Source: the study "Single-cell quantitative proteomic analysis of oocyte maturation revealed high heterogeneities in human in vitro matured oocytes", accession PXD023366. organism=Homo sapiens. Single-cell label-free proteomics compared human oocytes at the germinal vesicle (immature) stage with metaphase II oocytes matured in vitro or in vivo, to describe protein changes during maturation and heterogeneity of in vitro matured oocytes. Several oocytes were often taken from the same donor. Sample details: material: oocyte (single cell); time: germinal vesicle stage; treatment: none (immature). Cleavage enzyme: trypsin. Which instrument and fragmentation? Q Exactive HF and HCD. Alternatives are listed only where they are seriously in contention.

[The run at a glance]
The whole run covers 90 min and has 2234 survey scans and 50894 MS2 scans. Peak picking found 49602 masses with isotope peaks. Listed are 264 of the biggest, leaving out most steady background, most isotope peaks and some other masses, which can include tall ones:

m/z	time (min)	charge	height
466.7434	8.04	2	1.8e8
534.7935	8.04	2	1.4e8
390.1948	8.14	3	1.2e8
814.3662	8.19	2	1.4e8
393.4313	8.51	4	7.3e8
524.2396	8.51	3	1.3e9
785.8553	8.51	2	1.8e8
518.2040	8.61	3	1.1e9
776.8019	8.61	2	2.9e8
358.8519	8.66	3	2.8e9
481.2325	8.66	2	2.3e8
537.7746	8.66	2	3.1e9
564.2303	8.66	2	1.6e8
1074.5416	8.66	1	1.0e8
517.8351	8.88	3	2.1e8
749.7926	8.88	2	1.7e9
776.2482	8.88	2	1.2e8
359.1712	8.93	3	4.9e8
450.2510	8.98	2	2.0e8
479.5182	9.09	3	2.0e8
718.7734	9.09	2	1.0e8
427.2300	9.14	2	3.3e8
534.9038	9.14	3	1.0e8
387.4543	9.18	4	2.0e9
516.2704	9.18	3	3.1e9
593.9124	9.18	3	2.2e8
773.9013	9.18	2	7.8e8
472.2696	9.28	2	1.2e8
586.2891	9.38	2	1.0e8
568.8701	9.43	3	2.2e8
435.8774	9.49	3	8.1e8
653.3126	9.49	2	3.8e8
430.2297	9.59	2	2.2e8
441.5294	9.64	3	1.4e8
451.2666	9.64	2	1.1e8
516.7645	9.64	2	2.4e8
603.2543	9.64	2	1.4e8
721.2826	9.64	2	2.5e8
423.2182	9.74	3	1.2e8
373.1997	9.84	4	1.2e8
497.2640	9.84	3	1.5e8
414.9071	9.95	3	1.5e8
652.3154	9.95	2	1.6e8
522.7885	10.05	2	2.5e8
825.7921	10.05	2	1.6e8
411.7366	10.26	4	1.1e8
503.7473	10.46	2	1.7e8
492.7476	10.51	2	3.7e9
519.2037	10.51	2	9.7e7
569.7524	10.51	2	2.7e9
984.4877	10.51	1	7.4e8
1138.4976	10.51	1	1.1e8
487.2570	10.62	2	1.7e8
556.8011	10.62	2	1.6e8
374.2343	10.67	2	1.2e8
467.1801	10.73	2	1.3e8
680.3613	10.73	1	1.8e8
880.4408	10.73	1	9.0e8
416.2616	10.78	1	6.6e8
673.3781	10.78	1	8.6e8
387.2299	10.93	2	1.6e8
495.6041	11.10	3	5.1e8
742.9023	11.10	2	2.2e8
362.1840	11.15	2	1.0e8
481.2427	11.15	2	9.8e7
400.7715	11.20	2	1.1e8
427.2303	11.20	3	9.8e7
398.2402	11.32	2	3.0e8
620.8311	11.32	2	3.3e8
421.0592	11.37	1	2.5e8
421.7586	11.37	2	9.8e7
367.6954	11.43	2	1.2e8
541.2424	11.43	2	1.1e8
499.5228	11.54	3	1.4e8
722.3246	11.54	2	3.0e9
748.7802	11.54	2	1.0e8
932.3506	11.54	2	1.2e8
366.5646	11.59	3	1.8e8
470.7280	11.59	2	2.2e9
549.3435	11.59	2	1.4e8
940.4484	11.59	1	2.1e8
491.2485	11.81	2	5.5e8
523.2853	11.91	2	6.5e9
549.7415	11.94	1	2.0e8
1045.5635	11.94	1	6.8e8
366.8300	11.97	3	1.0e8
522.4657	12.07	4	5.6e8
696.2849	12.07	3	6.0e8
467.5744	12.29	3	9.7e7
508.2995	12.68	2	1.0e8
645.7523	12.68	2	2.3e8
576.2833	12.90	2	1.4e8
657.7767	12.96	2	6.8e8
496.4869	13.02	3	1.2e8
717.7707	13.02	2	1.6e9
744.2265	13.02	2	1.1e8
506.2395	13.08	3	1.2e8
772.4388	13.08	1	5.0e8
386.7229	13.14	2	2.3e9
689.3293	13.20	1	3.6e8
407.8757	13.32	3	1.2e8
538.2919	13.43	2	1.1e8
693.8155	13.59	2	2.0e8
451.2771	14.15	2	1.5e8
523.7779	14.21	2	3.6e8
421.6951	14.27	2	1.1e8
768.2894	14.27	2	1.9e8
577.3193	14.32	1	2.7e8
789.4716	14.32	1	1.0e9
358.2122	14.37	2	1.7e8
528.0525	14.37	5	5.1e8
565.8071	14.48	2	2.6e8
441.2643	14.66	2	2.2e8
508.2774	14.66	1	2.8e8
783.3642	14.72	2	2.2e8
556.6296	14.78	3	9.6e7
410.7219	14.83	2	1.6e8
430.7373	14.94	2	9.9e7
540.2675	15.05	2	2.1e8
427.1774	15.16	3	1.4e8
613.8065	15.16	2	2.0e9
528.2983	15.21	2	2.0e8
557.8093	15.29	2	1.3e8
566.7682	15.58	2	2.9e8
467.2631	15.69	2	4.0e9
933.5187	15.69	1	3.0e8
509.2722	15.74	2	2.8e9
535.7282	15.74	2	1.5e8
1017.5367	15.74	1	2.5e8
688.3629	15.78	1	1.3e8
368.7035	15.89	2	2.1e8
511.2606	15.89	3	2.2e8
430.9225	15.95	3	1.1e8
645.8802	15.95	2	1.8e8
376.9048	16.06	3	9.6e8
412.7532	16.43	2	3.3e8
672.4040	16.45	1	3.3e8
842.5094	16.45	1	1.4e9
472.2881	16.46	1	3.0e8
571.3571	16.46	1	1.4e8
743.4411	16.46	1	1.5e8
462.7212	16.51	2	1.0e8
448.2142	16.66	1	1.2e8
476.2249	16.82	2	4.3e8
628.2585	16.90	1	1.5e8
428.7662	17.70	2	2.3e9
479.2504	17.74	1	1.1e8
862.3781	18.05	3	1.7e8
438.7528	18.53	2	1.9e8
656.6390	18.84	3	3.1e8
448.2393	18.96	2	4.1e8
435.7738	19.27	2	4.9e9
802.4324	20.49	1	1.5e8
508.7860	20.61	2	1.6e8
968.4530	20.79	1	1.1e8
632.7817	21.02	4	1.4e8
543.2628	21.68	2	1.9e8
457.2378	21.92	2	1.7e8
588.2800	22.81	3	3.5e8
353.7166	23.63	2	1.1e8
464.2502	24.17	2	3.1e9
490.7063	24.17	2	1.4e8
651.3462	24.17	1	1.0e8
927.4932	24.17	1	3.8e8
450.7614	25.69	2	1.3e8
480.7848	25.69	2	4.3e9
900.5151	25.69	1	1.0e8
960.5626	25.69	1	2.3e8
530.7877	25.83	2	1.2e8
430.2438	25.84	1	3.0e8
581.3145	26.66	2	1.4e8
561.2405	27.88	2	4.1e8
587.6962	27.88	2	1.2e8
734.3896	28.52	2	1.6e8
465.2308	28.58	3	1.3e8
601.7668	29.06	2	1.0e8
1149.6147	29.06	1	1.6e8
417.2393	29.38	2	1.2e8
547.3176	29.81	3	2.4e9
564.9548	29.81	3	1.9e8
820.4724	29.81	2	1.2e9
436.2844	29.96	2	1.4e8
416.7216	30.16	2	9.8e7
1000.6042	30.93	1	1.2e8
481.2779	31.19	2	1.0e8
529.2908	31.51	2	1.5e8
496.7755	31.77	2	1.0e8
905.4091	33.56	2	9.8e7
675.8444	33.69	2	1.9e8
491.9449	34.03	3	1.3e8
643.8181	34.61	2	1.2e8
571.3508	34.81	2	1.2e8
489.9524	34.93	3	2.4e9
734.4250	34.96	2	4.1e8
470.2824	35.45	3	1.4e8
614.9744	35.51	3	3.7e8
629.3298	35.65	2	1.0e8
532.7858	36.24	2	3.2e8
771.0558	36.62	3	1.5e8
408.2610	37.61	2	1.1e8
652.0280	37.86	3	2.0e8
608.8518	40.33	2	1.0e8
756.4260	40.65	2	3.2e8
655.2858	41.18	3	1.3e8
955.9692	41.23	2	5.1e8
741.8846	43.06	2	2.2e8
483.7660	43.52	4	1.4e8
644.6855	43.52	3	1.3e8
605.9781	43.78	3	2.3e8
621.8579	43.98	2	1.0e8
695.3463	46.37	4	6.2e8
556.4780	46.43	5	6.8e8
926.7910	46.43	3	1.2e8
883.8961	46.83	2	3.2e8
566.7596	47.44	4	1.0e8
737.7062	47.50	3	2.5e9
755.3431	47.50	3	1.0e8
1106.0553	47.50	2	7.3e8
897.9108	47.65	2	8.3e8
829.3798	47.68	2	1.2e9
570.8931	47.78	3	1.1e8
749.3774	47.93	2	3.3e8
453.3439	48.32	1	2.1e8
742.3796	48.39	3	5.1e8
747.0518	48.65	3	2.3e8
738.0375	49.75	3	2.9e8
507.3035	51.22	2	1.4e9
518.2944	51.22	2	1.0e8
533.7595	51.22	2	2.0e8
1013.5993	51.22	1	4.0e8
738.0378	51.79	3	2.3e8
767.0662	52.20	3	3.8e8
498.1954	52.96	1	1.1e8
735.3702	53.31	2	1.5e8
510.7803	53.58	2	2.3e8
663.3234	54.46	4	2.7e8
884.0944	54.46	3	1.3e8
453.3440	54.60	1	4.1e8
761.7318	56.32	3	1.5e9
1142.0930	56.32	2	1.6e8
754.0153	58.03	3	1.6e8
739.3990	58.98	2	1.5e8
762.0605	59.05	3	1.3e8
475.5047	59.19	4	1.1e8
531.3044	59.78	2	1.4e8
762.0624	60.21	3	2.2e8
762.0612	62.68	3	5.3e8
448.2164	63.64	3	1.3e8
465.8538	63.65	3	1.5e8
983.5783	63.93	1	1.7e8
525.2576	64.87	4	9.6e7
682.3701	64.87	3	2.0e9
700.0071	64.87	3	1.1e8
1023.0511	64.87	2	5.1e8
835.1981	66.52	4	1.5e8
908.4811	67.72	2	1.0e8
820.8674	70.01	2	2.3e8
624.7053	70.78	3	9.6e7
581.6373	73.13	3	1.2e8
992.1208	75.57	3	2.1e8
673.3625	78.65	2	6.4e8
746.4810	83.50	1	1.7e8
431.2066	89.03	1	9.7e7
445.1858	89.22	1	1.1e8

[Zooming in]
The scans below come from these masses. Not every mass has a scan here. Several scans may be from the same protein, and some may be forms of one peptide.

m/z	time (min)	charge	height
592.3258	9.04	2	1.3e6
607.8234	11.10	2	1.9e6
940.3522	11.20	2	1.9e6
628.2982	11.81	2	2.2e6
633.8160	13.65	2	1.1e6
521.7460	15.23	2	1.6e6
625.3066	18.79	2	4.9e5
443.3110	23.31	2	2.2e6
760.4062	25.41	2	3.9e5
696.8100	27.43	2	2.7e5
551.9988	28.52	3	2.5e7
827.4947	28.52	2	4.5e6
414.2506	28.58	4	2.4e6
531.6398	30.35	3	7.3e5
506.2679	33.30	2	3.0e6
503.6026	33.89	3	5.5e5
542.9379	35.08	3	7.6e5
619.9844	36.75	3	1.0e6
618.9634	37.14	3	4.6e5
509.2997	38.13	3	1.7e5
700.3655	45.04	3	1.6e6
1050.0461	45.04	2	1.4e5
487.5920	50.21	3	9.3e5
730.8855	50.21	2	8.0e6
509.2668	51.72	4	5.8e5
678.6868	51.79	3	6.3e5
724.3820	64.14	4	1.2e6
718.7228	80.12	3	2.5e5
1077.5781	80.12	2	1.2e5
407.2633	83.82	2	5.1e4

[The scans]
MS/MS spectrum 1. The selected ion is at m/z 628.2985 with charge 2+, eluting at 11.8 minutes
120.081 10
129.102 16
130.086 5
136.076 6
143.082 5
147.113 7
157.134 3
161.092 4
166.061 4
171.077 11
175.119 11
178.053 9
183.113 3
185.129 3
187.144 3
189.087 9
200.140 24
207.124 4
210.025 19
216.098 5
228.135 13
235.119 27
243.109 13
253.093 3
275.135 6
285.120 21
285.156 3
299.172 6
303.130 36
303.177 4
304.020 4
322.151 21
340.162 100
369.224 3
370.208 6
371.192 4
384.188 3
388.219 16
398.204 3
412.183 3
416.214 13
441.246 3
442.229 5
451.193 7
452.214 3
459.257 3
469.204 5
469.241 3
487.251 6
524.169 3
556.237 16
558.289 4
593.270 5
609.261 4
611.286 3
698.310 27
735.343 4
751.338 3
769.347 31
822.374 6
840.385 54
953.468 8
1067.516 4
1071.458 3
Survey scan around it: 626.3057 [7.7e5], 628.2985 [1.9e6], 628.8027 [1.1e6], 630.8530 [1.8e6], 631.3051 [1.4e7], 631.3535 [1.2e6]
Suggested sequence: STNIAAAASEPHS
Estimated probability: 0.99
Explained peaks:
- 243.109: y2
- 340.162: y3
- 469.204: y4
- 556.237: y5
- 698.310: y7
- 769.347: y8
- 840.385: y9
- 953.468: y10
- 1067.516: y11
- 189.087: b2
- 303.130: b3
- 416.214: b4
- 487.251: b5
- 558.289: b6
- 322.151: y3-H2O
- 451.193: y4-H2O
- 609.261: y6-H2O
- 751.338: y8-H2O
- 822.374: y9-H2O
- 171.077: b2-H2O
- 285.120: b3-H2O
- 398.204: b4-H2O
- 469.241: b5-H2O
- 161.092: a2
- 275.135: a3
- 388.219: a4
- 459.257: a5
- 143.082: int(AA)
- 157.134: int(IA-CO)
- 185.129: int(IA)
- 200.140: int(NI-CO)
- 207.124: int(PH-CO)
- 216.098: int(TN)
- 228.135: int(NI)
- 235.119: int(PH)
- 285.156: int(AAAA)
- 299.172: int(NIA)
- 370.208: int(NIAA)

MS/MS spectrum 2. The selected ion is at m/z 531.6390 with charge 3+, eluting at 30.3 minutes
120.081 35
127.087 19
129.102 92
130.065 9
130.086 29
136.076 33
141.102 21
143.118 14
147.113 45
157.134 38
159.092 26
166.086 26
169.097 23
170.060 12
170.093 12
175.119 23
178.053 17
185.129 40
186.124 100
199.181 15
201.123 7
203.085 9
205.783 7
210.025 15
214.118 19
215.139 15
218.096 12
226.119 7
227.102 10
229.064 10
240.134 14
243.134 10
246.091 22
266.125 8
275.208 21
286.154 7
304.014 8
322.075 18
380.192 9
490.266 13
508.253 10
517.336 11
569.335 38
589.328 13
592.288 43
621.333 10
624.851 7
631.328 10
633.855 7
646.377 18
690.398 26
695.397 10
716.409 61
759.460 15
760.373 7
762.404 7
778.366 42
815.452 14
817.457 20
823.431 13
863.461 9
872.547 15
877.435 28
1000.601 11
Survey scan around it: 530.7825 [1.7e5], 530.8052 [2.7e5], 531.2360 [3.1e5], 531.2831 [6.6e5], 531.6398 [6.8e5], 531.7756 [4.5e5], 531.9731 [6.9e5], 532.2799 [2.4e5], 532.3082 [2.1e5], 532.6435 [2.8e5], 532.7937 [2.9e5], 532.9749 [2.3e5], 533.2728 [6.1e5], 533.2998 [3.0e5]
Suggested sequence: NVLEHQLLELEKK
Estimated probability: 0.99
Explained peaks:
- 147.113: y1
- 275.208: y2
- 517.336: y4
- 646.377: y5
- 759.460: y6
- 872.547: y7
- 1000.601: y8
- 569.335: y9 2+
- 633.855: y10 2+
- 690.398: y11 2+
- 214.118: b2
- 129.102: y1-H2O
- 130.086: y1-NH3
- 624.851: y10-H2O 2+
- 186.124: a2
- 380.192: int(LEH)
- 508.253: int(LEHQ)

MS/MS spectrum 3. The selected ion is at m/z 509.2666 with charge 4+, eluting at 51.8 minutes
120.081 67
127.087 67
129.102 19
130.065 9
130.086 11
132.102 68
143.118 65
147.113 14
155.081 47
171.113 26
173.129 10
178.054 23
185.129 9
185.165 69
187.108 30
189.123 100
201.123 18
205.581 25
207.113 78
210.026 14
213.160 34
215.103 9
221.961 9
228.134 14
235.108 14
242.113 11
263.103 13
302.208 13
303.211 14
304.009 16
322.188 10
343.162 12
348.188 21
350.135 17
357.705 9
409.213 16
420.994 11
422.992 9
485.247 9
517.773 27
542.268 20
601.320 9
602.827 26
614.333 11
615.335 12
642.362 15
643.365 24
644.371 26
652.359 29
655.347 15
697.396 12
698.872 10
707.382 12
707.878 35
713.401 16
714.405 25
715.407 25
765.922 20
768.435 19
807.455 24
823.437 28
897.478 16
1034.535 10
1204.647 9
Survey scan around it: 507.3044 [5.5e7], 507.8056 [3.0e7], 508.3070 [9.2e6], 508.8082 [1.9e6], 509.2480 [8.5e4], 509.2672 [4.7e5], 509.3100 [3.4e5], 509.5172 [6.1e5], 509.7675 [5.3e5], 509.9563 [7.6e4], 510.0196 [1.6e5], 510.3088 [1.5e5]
Suggested sequence: GPSFDVQVGLHELLGHGSGK
Estimated probability: 0.99
Explained peaks:
- 147.113: y1
- 348.188: y4
- 485.247: y5
- 542.268: y6
- 655.347: y7
- 768.435: y8
- 897.478: y9
- 1034.535: y10
- 517.773: y10 2+
- 1204.647: y12
- 602.827: y12 2+
- 652.359: y13 2+
- 765.922: y15 2+
- 823.437: y16 2+
- 155.081: b2
- 242.113: b3
- 129.102: y1-H2O
- 130.086: y1-NH3
- 187.108: y2-NH3
- 707.382: y14-H2O 2+
- 707.878: y14-NH3 2+
- 127.087: a2
- 343.162: int(DVQ)
- 350.135: int(SFD)
- 120.081: Imm-F

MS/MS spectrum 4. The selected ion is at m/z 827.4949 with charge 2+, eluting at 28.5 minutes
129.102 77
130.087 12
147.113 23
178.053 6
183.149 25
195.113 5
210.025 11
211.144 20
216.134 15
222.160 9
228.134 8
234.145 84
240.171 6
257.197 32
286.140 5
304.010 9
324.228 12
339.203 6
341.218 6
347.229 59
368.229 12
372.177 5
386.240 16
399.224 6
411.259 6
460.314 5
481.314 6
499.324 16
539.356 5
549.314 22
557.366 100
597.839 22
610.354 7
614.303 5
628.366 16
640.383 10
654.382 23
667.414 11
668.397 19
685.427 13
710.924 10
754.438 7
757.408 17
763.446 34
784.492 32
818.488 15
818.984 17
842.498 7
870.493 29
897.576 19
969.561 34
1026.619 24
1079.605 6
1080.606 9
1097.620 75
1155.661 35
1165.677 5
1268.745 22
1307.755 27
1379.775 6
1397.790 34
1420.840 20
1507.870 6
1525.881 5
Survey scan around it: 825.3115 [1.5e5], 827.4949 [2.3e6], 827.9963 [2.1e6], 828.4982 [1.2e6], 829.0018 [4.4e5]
Suggested sequence: KKELEEIVQPIISK
Estimated probability: 0.99
Explained peaks:
- 147.113: y1
- 234.145: y2
- 347.229: y3
- 460.314: y4
- 557.366: y5
- 685.427: y6
- 784.492: y7
- 897.576: y8
- 1026.619: y9
- 1155.661: y10
- 1268.745: y11
- 1397.790: y12
- 1525.881: y13
- 763.446: y13 2+
- 257.197: b2
- 386.240: b3
- 499.324: b4
- 628.366: b5
- 757.408: b6
- 870.493: b7
- 969.561: b8
- 1097.620: b9
- 549.314: b9 2+
- 597.839: b10 2+
- 1307.755: b11
- 654.382: b11 2+
- 1420.840: b12
- 710.924: b12 2+
- 1507.870: b13
- 754.438: b13 2+
- 129.102: y1-H2O
- 130.087: y1-NH3
- 216.134: y2-H2O
- 539.356: y5-H2O
- 667.414: y6-H2O
- 668.397: y6-NH3
- 1379.775: y12-H2O
- 240.171: b2-NH3
- 368.229: b3-H2O
- 481.314: b4-H2O
- 610.354: b5-H2O
- 1079.605: b9-H2O
- 842.498: a7
- 818.488: precursor-H2O 2+
- 818.984: precursor-NH3 2+
- 183.149: int(PI-CO)
- 211.144: int(PI)
- 228.134: int(VQ)
- 324.228: int(PII)
- 339.203: int(QPI)
- 341.218: int(IVQ)
- 372.177: int(ELE)
- 411.259: int(PIIS)

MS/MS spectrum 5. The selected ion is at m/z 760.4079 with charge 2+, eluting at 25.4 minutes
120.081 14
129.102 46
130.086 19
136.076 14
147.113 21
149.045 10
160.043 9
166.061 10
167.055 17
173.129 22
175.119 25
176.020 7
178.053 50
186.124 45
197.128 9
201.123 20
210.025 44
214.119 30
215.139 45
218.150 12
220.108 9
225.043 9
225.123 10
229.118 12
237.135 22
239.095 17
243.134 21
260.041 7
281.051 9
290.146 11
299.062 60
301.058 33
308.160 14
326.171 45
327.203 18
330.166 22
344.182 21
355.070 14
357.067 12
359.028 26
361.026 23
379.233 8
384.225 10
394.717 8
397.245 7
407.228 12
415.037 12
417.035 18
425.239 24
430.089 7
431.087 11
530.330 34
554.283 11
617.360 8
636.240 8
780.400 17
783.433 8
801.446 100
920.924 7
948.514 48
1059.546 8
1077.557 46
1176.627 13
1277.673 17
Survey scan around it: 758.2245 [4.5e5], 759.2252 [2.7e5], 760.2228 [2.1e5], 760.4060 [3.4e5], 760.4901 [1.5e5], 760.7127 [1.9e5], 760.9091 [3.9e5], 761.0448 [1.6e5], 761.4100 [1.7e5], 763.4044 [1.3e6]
Suggested sequence: EITVEFPSSPGTKK
Estimated probability: 0.99
Explained peaks:
- 147.113: y1
- 530.330: y5
- 617.360: y6
- 801.446: y8
- 948.514: y9
- 1077.557: y10
- 1176.627: y11
- 1277.673: y12
- 243.134: b2
- 344.182: b3
- 129.102: y1-H2O
- 130.086: y1-NH3
- 783.433: y8-H2O
- 1059.546: y10-H2O
- 225.123: b2-H2O
- 326.171: b3-H2O
- 425.239: b4-H2O
- 554.283: b5-H2O
- 215.139: a2
- 330.166: int(TVE)
- 384.225: int(PGTK)
- 120.081: Imm-F

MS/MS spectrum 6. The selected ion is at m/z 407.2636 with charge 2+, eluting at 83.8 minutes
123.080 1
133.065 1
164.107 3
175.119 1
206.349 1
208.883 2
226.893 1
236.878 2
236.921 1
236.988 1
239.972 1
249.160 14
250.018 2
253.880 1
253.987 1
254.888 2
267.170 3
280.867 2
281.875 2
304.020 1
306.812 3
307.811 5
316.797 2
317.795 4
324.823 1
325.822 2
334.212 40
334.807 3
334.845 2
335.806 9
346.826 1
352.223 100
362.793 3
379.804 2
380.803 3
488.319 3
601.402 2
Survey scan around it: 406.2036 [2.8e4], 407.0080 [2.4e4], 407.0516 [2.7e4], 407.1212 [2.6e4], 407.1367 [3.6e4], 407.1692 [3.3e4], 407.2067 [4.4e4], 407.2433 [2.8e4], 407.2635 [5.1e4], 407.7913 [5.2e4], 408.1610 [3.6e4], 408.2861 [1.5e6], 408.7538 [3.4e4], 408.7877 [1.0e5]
Suggested sequence: (ac)-GLLSILR
Estimated probability: 0.90
Explained peaks:
- 175.119: y1
- 488.319: y4
- 601.402: y5

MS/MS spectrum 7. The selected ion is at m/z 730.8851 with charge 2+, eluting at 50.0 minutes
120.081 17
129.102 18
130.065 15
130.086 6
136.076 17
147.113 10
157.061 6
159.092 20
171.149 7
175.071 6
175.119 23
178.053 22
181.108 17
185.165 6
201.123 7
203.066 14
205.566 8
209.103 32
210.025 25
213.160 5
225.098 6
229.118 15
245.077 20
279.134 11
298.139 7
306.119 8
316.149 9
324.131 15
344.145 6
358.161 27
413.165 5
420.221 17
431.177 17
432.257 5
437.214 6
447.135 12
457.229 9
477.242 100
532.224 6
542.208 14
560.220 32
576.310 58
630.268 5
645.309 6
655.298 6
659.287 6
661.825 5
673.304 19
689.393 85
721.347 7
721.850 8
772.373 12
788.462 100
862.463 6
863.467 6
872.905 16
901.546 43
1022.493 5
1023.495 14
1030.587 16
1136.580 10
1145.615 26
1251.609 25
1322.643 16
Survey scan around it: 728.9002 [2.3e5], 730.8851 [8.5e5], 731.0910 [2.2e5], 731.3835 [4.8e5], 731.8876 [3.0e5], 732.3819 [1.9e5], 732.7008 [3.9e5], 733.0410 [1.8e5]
Suggested sequence: SDIDEIVLVGGSTR
Estimated probability: 0.99
Explained peaks:
- 175.119: y1
- 420.221: y4
- 477.242: y5
- 576.310: y6
- 689.393: y7
- 788.462: y8
- 901.546: y9
- 1030.587: y10
- 1145.615: y11
- 203.066: b2
- 316.149: b3
- 431.177: b4
- 560.220: b5
- 673.304: b6
- 772.373: b7
- 298.139: b3-H2O
- 413.165: b4-H2O
- 542.208: b5-H2O
- 655.298: b6-H2O
- 175.071: a2
- 532.224: a5
- 645.309: a6
- 185.165: int(IV-CO)
- 201.123: int(DI-CO)
- 213.160: int(IV)
- 229.118: int(DI)
- 245.077: int(DE)
- 344.145: int(DID)
- 358.161: int(IDE)
- 457.229: int(DEIV)

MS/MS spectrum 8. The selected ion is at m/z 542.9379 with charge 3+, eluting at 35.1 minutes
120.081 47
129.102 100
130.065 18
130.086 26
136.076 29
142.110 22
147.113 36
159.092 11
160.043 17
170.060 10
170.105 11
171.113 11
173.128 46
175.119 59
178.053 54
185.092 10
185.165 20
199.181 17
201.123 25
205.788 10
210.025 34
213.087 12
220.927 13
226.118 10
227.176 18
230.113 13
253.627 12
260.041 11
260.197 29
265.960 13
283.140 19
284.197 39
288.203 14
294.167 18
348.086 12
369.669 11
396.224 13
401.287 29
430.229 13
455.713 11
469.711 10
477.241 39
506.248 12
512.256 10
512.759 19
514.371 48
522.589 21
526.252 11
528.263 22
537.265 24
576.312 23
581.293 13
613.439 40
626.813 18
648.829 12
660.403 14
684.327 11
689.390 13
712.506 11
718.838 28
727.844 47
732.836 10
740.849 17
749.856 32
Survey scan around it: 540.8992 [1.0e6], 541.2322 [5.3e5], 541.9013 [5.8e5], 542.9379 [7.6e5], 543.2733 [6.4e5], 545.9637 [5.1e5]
Suggested sequence: KSDIDEIVLVGGSTR plus a calcium ion in place of two protons (+37.947 Da), site not determined
Estimated probability: 0.40
Explained peaks:
- 175.119: y1
- 477.241: y5
- 576.312: y6
- 689.390: y7
- 648.829: y12 2+
- 749.856: y14 2+
- 469.711: b8 2+
- 526.252: b9 2+
- 740.849: y14-H2O 2+
- 537.265: precursor-NH3 3+

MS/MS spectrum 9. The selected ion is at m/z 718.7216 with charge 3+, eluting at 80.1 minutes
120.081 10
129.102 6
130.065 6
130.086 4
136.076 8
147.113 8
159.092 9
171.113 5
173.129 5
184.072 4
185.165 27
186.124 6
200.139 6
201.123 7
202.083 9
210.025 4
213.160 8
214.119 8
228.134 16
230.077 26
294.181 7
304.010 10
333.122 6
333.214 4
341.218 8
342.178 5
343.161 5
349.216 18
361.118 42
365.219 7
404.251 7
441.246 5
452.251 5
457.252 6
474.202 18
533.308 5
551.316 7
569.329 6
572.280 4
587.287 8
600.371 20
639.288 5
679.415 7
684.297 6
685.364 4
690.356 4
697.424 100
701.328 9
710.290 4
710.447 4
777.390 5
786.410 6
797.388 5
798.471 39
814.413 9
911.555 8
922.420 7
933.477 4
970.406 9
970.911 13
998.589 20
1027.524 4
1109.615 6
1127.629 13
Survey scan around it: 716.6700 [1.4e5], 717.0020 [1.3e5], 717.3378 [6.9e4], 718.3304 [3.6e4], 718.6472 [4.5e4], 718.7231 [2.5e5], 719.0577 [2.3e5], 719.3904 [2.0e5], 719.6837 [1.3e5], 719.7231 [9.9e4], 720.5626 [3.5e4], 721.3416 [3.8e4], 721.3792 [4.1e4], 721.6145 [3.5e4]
Suggested sequence: NDMLLNINVESLTPPVASVK
Estimated probability: 0.99
Explained peaks:
- 147.113: y1
- 333.214: y3
- 404.251: y4
- 600.371: y6
- 697.424: y7
- 349.216: y7 2+
- 798.471: y8
- 911.555: y9
- 998.589: y10
- 1127.629: y11
- 230.077: b2
- 361.118: b3
- 474.202: b4
- 587.287: b5
- 701.328: b6
- 814.413: b7
- 1027.524: b9
- 129.102: y1-H2O
- 130.086: y1-NH3
- 679.415: y7-H2O
- 1109.615: y11-H2O
- 684.297: b6-NH3
- 797.388: b7-NH3
- 202.083: a2
- 333.122: a3
- 171.113: int(VA)
- 173.129: int(SL-CO)
- 186.124: int(NV-CO)
- 200.139: int(LN-CO)
- 201.123: int(SL)
- 214.119: int(NV)
- 228.134: int(LN)
- 294.181: int(PPV)
- 341.218: int(LLN)
- 342.178: int(NIN)
- 343.161: int(NVE)
- 365.219: int(PPVA)
- 441.246: int(NINV)
- 452.251: int(PPVAS)
- 551.316: int(PPVASV)

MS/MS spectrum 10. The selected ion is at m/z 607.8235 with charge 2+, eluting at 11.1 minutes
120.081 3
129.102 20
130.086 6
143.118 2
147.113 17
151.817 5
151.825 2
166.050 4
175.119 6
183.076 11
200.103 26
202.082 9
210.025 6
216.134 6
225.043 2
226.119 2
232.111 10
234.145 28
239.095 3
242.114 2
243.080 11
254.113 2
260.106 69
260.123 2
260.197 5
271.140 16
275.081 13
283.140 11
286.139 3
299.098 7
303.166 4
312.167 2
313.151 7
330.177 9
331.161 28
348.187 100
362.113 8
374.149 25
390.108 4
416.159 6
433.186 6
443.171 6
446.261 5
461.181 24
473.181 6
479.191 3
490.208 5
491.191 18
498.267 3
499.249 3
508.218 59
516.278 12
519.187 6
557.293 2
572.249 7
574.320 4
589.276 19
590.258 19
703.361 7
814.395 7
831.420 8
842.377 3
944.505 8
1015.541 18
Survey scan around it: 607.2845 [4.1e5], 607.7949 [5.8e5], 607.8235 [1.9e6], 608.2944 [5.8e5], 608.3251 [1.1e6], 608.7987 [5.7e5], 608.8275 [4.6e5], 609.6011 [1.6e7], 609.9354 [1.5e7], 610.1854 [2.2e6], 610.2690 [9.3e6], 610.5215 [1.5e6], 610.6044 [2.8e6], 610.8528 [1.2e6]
Suggested sequence: AQALQEQGELK
Estimated probability: 0.99
Explained peaks:
- 147.113: y1
- 260.197: y2
- 446.261: y4
- 574.320: y5
- 703.361: y6
- 831.420: y7
- 944.505: y8
- 1015.541: y9
- 200.103: b2
- 271.140: b3
- 129.102: y1-H2O
- 130.086: y1-NH3
- 557.293: y5-NH3
- 814.395: y7-NH3
- 183.076: b2-NH3
- 254.113: b3-NH3

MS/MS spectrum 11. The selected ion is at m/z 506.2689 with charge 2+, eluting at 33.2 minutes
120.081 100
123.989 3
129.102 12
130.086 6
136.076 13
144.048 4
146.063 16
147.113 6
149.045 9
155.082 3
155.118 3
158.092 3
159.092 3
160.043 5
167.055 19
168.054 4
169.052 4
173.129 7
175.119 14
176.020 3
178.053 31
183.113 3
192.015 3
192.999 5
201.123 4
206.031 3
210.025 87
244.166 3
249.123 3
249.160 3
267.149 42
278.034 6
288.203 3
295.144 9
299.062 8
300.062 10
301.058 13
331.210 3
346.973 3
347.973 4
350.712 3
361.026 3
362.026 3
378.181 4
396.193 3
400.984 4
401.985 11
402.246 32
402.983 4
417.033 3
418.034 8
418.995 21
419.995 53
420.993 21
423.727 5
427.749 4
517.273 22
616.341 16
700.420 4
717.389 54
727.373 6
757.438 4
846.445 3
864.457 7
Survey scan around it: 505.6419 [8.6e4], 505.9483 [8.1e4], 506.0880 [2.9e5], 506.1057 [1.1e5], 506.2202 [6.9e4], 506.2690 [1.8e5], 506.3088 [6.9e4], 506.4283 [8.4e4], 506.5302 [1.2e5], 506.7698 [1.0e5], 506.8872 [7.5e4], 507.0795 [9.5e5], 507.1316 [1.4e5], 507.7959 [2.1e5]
Suggested sequence: FFTVDAGVR
Estimated probability: 0.99
Explained peaks:
- 175.119: y1
- 331.210: y3
- 402.246: y4
- 517.273: y5
- 616.341: y6
- 717.389: y7
- 864.457: y8
- 295.144: b2
- 396.193: b3
- 158.092: y1-NH3
- 846.445: y8-H2O
- 423.727: y8-H2O 2+
- 378.181: b3-H2O
- 267.149: a2
- 173.129: int(TV-CO)
- 183.113: int(TV-H2O)
- 201.123: int(TV)
- 249.123: int(FT)
- 120.081: Imm-F

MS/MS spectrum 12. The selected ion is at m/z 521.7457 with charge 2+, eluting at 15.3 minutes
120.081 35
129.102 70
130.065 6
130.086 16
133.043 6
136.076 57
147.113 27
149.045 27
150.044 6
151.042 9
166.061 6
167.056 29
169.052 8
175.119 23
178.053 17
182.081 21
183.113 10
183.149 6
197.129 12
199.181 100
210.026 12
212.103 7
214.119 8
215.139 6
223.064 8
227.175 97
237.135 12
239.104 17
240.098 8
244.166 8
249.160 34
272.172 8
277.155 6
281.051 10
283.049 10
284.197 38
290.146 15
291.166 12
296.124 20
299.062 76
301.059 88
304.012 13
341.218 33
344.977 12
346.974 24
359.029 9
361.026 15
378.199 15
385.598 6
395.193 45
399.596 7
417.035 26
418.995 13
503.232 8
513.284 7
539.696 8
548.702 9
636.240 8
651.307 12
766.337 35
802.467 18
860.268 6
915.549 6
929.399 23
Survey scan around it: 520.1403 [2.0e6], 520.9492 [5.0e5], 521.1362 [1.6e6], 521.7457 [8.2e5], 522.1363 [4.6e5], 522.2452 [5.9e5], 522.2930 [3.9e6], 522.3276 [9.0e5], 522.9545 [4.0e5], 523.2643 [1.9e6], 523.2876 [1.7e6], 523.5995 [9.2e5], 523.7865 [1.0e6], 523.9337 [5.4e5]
Suggested sequence: IYDSWSSGK
Estimated probability: 0.95
Explained peaks:
- 147.113: y1
- 291.166: y3
- 378.199: y4
- 651.307: y6
- 766.337: y7
- 929.399: y8
- 277.155: b2
- 129.102: y1-H2O
- 130.086: y1-NH3
- 249.160: a2
- 136.076: Imm-Y

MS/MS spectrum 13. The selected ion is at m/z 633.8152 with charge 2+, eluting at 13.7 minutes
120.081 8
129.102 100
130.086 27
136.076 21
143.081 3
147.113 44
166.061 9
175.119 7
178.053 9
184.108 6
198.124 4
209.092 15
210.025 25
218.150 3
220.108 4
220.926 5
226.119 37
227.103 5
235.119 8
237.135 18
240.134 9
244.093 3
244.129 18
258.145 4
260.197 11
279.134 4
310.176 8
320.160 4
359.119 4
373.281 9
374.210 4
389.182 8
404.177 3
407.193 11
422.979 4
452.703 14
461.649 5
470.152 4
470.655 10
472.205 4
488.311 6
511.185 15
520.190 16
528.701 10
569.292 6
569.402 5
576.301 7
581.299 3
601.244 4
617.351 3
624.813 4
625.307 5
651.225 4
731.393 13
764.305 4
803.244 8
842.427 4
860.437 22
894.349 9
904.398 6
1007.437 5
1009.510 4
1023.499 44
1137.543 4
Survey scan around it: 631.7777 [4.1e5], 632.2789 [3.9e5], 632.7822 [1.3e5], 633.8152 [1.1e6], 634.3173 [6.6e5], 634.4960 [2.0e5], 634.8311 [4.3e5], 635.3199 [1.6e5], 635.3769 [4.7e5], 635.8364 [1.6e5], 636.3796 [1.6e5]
Suggested sequence: DKYENEDLIK
Estimated probability: 0.99
Explained peaks:
- 147.113: y1
- 260.197: y2
- 373.281: y3
- 488.311: y4
- 617.351: y5
- 731.393: y6
- 860.437: y7
- 1023.499: y8
- 576.301: y9 2+
- 244.129: b2
- 407.193: b3
- 894.349: b7
- 1007.437: b8
- 129.102: y1-H2O
- 130.086: y1-NH3
- 842.427: y7-H2O
- 226.119: b2-H2O
- 227.103: b2-NH3
- 389.182: b3-H2O
- 624.813: precursor-H2O 2+
- 625.307: precursor-NH3 2+
- 244.093: int(EN)
- 359.119: int(NED)
- 472.205: int(NEDL)
- 136.076: Imm-Y

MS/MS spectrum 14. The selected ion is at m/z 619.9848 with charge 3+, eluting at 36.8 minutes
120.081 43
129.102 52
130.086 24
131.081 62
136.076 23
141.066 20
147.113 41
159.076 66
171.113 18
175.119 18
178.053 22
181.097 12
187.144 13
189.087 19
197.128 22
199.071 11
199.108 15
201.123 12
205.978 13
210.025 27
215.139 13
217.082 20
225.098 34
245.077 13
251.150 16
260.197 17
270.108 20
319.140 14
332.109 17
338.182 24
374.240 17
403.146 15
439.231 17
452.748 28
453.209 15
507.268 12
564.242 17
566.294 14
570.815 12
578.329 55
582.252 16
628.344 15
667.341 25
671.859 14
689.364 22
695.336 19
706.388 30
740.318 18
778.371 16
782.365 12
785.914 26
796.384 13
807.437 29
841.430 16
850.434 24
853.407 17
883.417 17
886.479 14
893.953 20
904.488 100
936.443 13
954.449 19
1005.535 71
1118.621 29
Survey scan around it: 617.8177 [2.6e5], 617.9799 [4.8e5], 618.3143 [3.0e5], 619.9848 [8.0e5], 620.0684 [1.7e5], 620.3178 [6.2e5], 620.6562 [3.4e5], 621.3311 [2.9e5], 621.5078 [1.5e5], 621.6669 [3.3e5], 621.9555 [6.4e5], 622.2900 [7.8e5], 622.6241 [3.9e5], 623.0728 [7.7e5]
Suggested sequence: ASEDISHITPTQGFNIK
Estimated probability: 0.99
Explained peaks:
- 147.113: y1
- 260.197: y2
- 374.240: y3
- 578.329: y5
- 706.388: y6
- 807.437: y7
- 904.488: y8
- 452.748: y8 2+
- 1005.535: y9
- 1118.621: y10
- 628.344: y11 2+
- 671.859: y12 2+
- 785.914: y14 2+
- 850.434: y15 2+
- 893.953: y16 2+
- 159.076: b2
- 403.146: b4
- 740.318: b7
- 853.407: b8
- 954.449: b9
- 129.102: y1-H2O
- 130.086: y1-NH3
- 689.364: y6-NH3
- 886.479: y8-H2O
- 841.430: y15-H2O 2+
- 141.066: b2-H2O
- 270.108: b3-H2O
- 936.443: b9-H2O
- 131.081: a2
- 171.113: int(TP-CO)
- 181.097: int(TP-H2O)
- 187.144: int(IT-CO)
- 189.087: int(SE-CO)
- 197.128: int(IT-H2O)
- 199.071: int(SE-H2O)
- 199.108: int(TP)
- 201.123: int(IS)
- 215.139: int(IT)
- 217.082: int(SE)
- 225.098: int(SH)
- 245.077: int(ED)
- 251.150: int(HI)
- 319.140: int(GFN)
- 332.109: int(SED)
- 338.182: int(ISH)
- 439.231: int(SHIT)
- 453.209: int(DISH)
- 120.081: Imm-F

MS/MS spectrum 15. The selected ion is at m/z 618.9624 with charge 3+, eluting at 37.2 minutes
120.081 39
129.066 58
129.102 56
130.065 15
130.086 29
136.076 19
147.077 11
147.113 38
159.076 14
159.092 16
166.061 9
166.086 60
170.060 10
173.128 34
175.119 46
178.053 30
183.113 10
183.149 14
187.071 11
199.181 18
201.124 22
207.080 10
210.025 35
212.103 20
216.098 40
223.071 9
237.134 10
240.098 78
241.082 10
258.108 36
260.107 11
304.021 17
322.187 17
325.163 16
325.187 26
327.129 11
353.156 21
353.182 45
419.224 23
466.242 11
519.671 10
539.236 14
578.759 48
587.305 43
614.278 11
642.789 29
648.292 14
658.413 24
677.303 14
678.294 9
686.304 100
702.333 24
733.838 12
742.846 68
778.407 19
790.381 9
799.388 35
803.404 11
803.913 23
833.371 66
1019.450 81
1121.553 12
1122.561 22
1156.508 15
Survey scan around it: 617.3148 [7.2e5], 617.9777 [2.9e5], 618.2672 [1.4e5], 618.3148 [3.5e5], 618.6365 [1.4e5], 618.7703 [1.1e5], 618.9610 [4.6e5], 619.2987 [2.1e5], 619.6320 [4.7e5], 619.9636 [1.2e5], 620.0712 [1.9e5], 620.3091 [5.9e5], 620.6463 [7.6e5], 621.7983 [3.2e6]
Suggested sequence: EQLLSGAHWMDQHFR
Estimated probability: 0.99
Explained peaks:
- 175.119: y1
- 322.187: y2
- 587.305: y4
- 702.333: y5
- 833.371: y6
- 1019.450: y7
- 1156.508: y8
- 578.759: y8 2+
- 614.278: y9 2+
- 642.789: y10 2+
- 686.304: y11 2+
- 742.846: y12 2+
- 799.388: y13 2+
- 258.108: b2
- 677.303: y11-H2O 2+
- 733.838: y12-H2O 2+
- 790.381: y13-H2O 2+
- 240.098: b2-H2O
- 241.082: b2-NH3
- 353.182: b3-H2O
- 129.066: int(GA)
- 173.128: int(LS-CO)
- 183.113: int(LS-H2O)
- 201.124: int(LS)
- 216.098: int(SGA)
- 353.156: int(SGAH)
- 120.081: Imm-F
- 159.092: Imm-W

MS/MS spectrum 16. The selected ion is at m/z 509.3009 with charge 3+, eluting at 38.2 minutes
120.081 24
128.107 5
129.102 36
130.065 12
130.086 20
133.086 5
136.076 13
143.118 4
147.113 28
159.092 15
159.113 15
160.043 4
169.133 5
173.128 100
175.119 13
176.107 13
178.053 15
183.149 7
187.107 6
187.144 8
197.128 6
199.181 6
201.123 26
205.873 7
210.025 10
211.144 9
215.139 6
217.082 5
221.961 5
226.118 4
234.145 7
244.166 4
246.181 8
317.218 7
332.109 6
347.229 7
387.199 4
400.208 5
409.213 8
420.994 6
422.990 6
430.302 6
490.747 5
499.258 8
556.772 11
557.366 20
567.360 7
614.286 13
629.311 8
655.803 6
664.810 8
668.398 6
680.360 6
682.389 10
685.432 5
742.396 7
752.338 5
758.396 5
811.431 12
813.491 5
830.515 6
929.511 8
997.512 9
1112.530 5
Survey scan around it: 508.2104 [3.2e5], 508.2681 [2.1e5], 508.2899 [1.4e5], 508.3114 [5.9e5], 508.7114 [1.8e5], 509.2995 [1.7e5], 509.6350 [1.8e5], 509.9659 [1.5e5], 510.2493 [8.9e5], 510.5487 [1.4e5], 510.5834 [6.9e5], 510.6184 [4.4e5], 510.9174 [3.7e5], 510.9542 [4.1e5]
Relative to scan 4, the neutral mass is about 128.09 Da lighter. Shared peaks include that scan's y1, y2, y3 and y5. Shifted by that mass: scan 4's b6 to 629.311 (b5 here), b7 to 742.396 (b6 here).
Suggested sequence: KELEEIVQPIISK
Estimated probability: 0.99
Explained peaks:
- 147.113: y1
- 234.145: y2
- 347.229: y3
- 557.366: y5
- 629.311: b5
- 742.396: b6
- 129.102: y1-H2O
- 130.086: y1-NH3
- 668.398: y6-NH3

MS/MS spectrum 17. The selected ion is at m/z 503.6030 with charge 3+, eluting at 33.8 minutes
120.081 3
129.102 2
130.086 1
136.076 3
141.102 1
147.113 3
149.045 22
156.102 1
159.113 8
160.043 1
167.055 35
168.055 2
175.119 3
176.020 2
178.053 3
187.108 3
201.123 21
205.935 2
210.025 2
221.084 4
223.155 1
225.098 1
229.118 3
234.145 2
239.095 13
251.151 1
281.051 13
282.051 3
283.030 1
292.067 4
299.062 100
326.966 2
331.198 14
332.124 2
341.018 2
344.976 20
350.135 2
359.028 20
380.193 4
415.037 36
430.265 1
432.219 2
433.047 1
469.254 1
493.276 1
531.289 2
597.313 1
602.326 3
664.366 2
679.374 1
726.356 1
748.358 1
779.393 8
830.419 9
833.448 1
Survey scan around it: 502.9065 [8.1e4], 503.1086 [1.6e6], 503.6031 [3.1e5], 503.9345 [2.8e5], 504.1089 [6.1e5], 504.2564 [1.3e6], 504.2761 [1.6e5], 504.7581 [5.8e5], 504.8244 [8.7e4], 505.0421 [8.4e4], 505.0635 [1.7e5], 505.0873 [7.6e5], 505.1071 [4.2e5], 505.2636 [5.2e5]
Suggested sequence: SVLEHLPMAVQER
Estimated probability: 0.90
Explained peaks:
- 175.119: y1
- 432.219: y3
- 531.289: y4
- 602.326: y5
- 830.419: y7
- 187.108: b2
- 679.374: b6
- 159.113: a2
Probably mixed in: DIDSFVPSK (2+, m/z 504.25): y1 147.113, b2 229.118, y2 234.145, y3 331.198, y4 430.265, y6 664.366, y7 779.393

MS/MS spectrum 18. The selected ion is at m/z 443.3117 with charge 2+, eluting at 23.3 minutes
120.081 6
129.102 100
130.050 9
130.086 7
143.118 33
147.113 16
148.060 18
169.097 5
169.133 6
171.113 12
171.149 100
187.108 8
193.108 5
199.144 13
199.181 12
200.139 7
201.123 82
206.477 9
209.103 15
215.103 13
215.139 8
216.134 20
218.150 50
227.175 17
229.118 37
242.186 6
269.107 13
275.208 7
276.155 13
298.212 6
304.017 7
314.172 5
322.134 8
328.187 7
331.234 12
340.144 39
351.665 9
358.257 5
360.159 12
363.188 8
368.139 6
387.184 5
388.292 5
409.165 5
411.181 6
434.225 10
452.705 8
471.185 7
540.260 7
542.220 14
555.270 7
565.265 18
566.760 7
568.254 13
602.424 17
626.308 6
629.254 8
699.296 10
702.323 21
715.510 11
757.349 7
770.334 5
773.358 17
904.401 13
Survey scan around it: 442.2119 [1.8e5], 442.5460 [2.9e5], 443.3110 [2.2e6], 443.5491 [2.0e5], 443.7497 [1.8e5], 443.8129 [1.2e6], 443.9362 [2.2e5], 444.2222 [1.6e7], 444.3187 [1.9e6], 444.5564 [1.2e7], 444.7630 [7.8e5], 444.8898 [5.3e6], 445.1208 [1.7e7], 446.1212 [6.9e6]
Suggested sequence: GLLTILKK
Estimated probability: 0.90
Explained peaks:
- 147.113: y1
- 275.208: y2
- 388.292: y3
- 602.424: y5
- 715.510: y6
- 358.257: y6 2+
- 171.113: b2
- 129.102: y1-H2O
- 130.086: y1-NH3
- 143.118: a2

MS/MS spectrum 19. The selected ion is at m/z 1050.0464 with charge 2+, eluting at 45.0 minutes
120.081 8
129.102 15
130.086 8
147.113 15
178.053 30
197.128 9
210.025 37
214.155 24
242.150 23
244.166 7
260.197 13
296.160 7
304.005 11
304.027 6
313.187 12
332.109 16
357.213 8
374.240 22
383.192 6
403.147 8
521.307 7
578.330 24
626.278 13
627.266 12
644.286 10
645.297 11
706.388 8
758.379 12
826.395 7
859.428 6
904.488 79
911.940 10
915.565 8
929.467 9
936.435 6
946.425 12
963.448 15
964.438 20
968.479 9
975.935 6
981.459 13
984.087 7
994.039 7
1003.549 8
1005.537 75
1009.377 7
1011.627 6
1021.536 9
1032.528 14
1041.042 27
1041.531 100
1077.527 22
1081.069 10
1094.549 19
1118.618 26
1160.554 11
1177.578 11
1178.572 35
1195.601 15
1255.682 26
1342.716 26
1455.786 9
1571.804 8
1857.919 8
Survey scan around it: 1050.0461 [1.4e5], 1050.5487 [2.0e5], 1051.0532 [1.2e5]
Compared with scan 14, this peptide measures about 241.15 Da heavier. The peaks in common include scan 14's y1, y2, y3, y5, y6, y8, y9 and y10. Moved by the same mass: scan 14's b4 to 644.286 (b6 here), b7 to 981.459 (b9 here), b8 to 1094.549 (b10 here), b9 to 1195.601 (b11 here).
Suggested sequence: QLASEDISHITPTQGFNIK
Estimated probability: 0.99
Explained peaks:
- 147.113: y1
- 260.197: y2
- 374.240: y3
- 521.307: y4
- 578.330: y5
- 706.388: y6
- 904.488: y8
- 1005.537: y9
- 1118.618: y10
- 1255.682: y11
- 1342.716: y12
- 1455.786: y13
- 1857.919: y17
- 929.467: y17 2+
- 242.150: b2
- 313.187: b3
- 644.286: b6
- 981.459: b9
- 1094.549: b10
- 1195.601: b11
- 129.102: y1-H2O
- 130.086: y1-NH3
- 357.213: y3-NH3
- 296.160: b3-NH3
- 383.192: b4-NH3
- 626.278: b6-H2O
- 627.266: b6-NH3
- 826.395: b8-H2O
- 963.448: b9-H2O
- 964.438: b9-NH3
- 1077.527: b10-NH3
- 1177.578: b11-H2O
- 1178.572: b11-NH3
- 911.940: b17-NH3 2+
- 968.479: b18-NH3 2+
- 214.155: a2
- 1041.042: precursor-H2O 2+
- 1041.531: precursor-NH3 2+
- 332.109: int(SED)
- 403.147: int(ASED)
- 645.297: int(PTQGFN)
- 120.081: Imm-F

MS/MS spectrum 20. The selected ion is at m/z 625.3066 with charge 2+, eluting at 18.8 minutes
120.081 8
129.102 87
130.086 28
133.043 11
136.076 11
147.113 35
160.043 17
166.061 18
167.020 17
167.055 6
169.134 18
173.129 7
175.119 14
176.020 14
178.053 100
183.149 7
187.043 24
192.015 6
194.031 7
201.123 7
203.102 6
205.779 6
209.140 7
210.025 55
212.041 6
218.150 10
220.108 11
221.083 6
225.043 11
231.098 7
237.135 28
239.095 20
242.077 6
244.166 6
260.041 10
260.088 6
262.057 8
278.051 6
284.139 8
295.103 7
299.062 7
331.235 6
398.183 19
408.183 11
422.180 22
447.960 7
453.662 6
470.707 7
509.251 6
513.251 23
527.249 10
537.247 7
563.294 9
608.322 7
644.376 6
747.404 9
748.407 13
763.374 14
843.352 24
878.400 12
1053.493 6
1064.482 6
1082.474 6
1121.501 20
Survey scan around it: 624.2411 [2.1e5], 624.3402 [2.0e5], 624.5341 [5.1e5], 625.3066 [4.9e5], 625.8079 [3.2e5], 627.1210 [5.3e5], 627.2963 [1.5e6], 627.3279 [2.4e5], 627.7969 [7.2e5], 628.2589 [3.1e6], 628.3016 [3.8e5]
Suggested sequence: KGWDAEGSPFR
Estimated probability: 0.90
Explained peaks:
- 175.119: y1
- 563.294: y5
- 763.374: y7
- 878.400: y8
- 1064.482: y9
- 1121.501: y10
- 120.081: Imm-F

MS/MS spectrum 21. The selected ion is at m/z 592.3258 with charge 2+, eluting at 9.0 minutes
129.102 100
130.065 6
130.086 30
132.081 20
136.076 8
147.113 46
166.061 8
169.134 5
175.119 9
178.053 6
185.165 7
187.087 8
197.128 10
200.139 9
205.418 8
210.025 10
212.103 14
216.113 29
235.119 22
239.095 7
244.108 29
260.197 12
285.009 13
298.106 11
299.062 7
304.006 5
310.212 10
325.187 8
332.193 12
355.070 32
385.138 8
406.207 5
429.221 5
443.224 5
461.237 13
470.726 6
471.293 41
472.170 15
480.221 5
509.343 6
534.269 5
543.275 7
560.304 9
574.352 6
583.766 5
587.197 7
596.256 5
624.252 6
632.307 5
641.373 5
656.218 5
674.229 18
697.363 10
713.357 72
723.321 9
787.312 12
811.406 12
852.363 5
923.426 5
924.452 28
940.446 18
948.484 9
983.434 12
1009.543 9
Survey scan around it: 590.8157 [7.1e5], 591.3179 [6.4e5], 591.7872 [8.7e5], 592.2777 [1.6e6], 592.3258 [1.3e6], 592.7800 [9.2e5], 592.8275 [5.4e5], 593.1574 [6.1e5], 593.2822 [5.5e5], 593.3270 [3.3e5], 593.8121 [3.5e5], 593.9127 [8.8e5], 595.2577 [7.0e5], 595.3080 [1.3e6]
Suggested sequence: VLNRDDPNIK
Estimated probability: 0.90
Explained peaks:
- 147.113: y1
- 260.197: y2
- 471.293: y4
- 713.357: b6
- 924.452: b8
- 129.102: y1-H2O
- 130.086: y1-NH3
- 185.165: a2
- 325.187: int(PNI)

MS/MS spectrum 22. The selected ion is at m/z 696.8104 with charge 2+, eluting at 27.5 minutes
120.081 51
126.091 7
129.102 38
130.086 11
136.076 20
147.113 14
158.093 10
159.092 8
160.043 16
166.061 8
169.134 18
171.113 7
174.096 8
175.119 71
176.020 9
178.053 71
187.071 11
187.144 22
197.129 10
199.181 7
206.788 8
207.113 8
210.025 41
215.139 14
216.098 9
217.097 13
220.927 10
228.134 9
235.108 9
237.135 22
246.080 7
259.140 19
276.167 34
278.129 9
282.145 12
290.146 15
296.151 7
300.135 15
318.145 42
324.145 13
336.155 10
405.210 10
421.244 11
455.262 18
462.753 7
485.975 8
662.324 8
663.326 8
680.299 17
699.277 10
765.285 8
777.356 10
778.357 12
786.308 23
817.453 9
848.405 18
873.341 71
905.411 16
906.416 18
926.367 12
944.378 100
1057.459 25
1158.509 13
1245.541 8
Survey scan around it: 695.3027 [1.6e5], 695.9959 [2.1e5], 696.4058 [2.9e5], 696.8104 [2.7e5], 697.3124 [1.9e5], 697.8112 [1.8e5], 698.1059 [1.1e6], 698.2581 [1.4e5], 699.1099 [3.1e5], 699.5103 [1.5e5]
Suggested sequence: FSTIASSYEECR
Estimated probability: 0.99
Explained peaks:
- 175.119: y1
- 278.129: y2
- 699.277: y5
- 786.308: y6
- 873.341: y7
- 944.378: y8
- 1057.459: y9
- 1158.509: y10
- 1245.541: y11
- 235.108: b2
- 336.155: b3
- 158.093: y1-NH3
- 926.367: y8-H2O
- 217.097: b2-H2O
- 318.145: b3-H2O
- 207.113: a2
- 187.144: int(TI-CO)
- 197.129: int(TI-H2O)
- 215.139: int(TI)
- 120.081: Imm-F
- 136.076: Imm-Y

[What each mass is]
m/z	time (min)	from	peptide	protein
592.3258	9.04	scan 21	VLNRDDPNIK	ZP2
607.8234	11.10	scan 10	AQALQEQGELK	CEP250
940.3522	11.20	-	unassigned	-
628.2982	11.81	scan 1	STNIAAAASEPHS	HDDC2
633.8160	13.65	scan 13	DKYENEDLIK	CCDC25
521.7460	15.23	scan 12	IYDSWSSGK	CRYM
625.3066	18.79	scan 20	KGWDAEGSPFR	NUDCD3
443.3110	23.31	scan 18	GLLTILKK	ARL2
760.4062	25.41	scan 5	EITVEFPSSPGTKK	ZP2
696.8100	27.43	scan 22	FSTIASSYEECR	DPP3
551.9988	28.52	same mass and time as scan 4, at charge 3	KKELEEIVQPIISK	HSPA5
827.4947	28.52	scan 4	KKELEEIVQPIISK	HSPA5
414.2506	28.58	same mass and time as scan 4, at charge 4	KKELEEIVQPIISK	HSPA5
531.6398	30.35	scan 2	NVLEHQLLELEKK	CEP250
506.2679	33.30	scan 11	FFTVDAGVR	COCH
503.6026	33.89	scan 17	SVLEHLPMAVQER	CEP250
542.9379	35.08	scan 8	KSDIDEIVLVGGSTR + a calcium ion in place of two protons (+37.947 Da) (site open) (only a guess)	HSPA5, if the peptide is right
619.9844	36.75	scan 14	ASEDISHITPTQGFNIK	ARL3
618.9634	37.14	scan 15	EQLLSGAHWMDQHFR	GPI
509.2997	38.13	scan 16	KELEEIVQPIISK	HSPA5
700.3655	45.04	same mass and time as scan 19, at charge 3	QLASEDISHITPTQGFNIK	ARL3
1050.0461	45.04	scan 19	QLASEDISHITPTQGFNIK	ARL3
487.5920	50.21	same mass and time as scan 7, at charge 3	SDIDEIVLVGGSTR	HSPA5
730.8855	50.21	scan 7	SDIDEIVLVGGSTR	HSPA5
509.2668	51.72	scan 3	GPSFDVQVGLHELLGHGSGK	DPP3
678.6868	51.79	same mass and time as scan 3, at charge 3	GPSFDVQVGLHELLGHGSGK	DPP3
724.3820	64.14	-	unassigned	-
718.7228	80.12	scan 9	NDMLLNINVESLTPPVASVK	ZP2
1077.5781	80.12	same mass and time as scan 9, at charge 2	NDMLLNINVESLTPPVASVK	ZP2
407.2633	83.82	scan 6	(ac)-GLLSILR	ARL3 (or a close relative)

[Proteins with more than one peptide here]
- Scans 2, 10 and 17: 3 peptides of Centrosome-associated protein CEP250 (CEP250, Q9BV73). These scans cover residues 1402-1412, 1487-1499 and 1522-1534 of its 2442 residues.
- Scans 3 and 22: 2 peptides of Dipeptidyl peptidase 3 (DPP3, Q9NY33). These scans cover residues 440-459 and 499-510 of its 737 residues.
- Scans 4, 7 and 16: 3 peptides of Endoplasmic reticulum chaperone BiP (HSPA5, P11021). These scans cover residues 354-367 and 620-633 of its 654 residues. Scan 8 may belong here too.
- Scans 5, 9 and 21: 3 peptides of Zona pellucida sperm-binding protein 2 (ZP2, Q05996). These scans cover residues 59-72, 470-489 and 530-539 of its 745 residues.
- Scans 6, 14 and 19: 3 peptides of ADP-ribosylation factor-like protein 3 (ARL3, P36405). These scans cover residues 2-8 and 36-54 of its 182 residues. 1 of the peptides could also come from a close relative.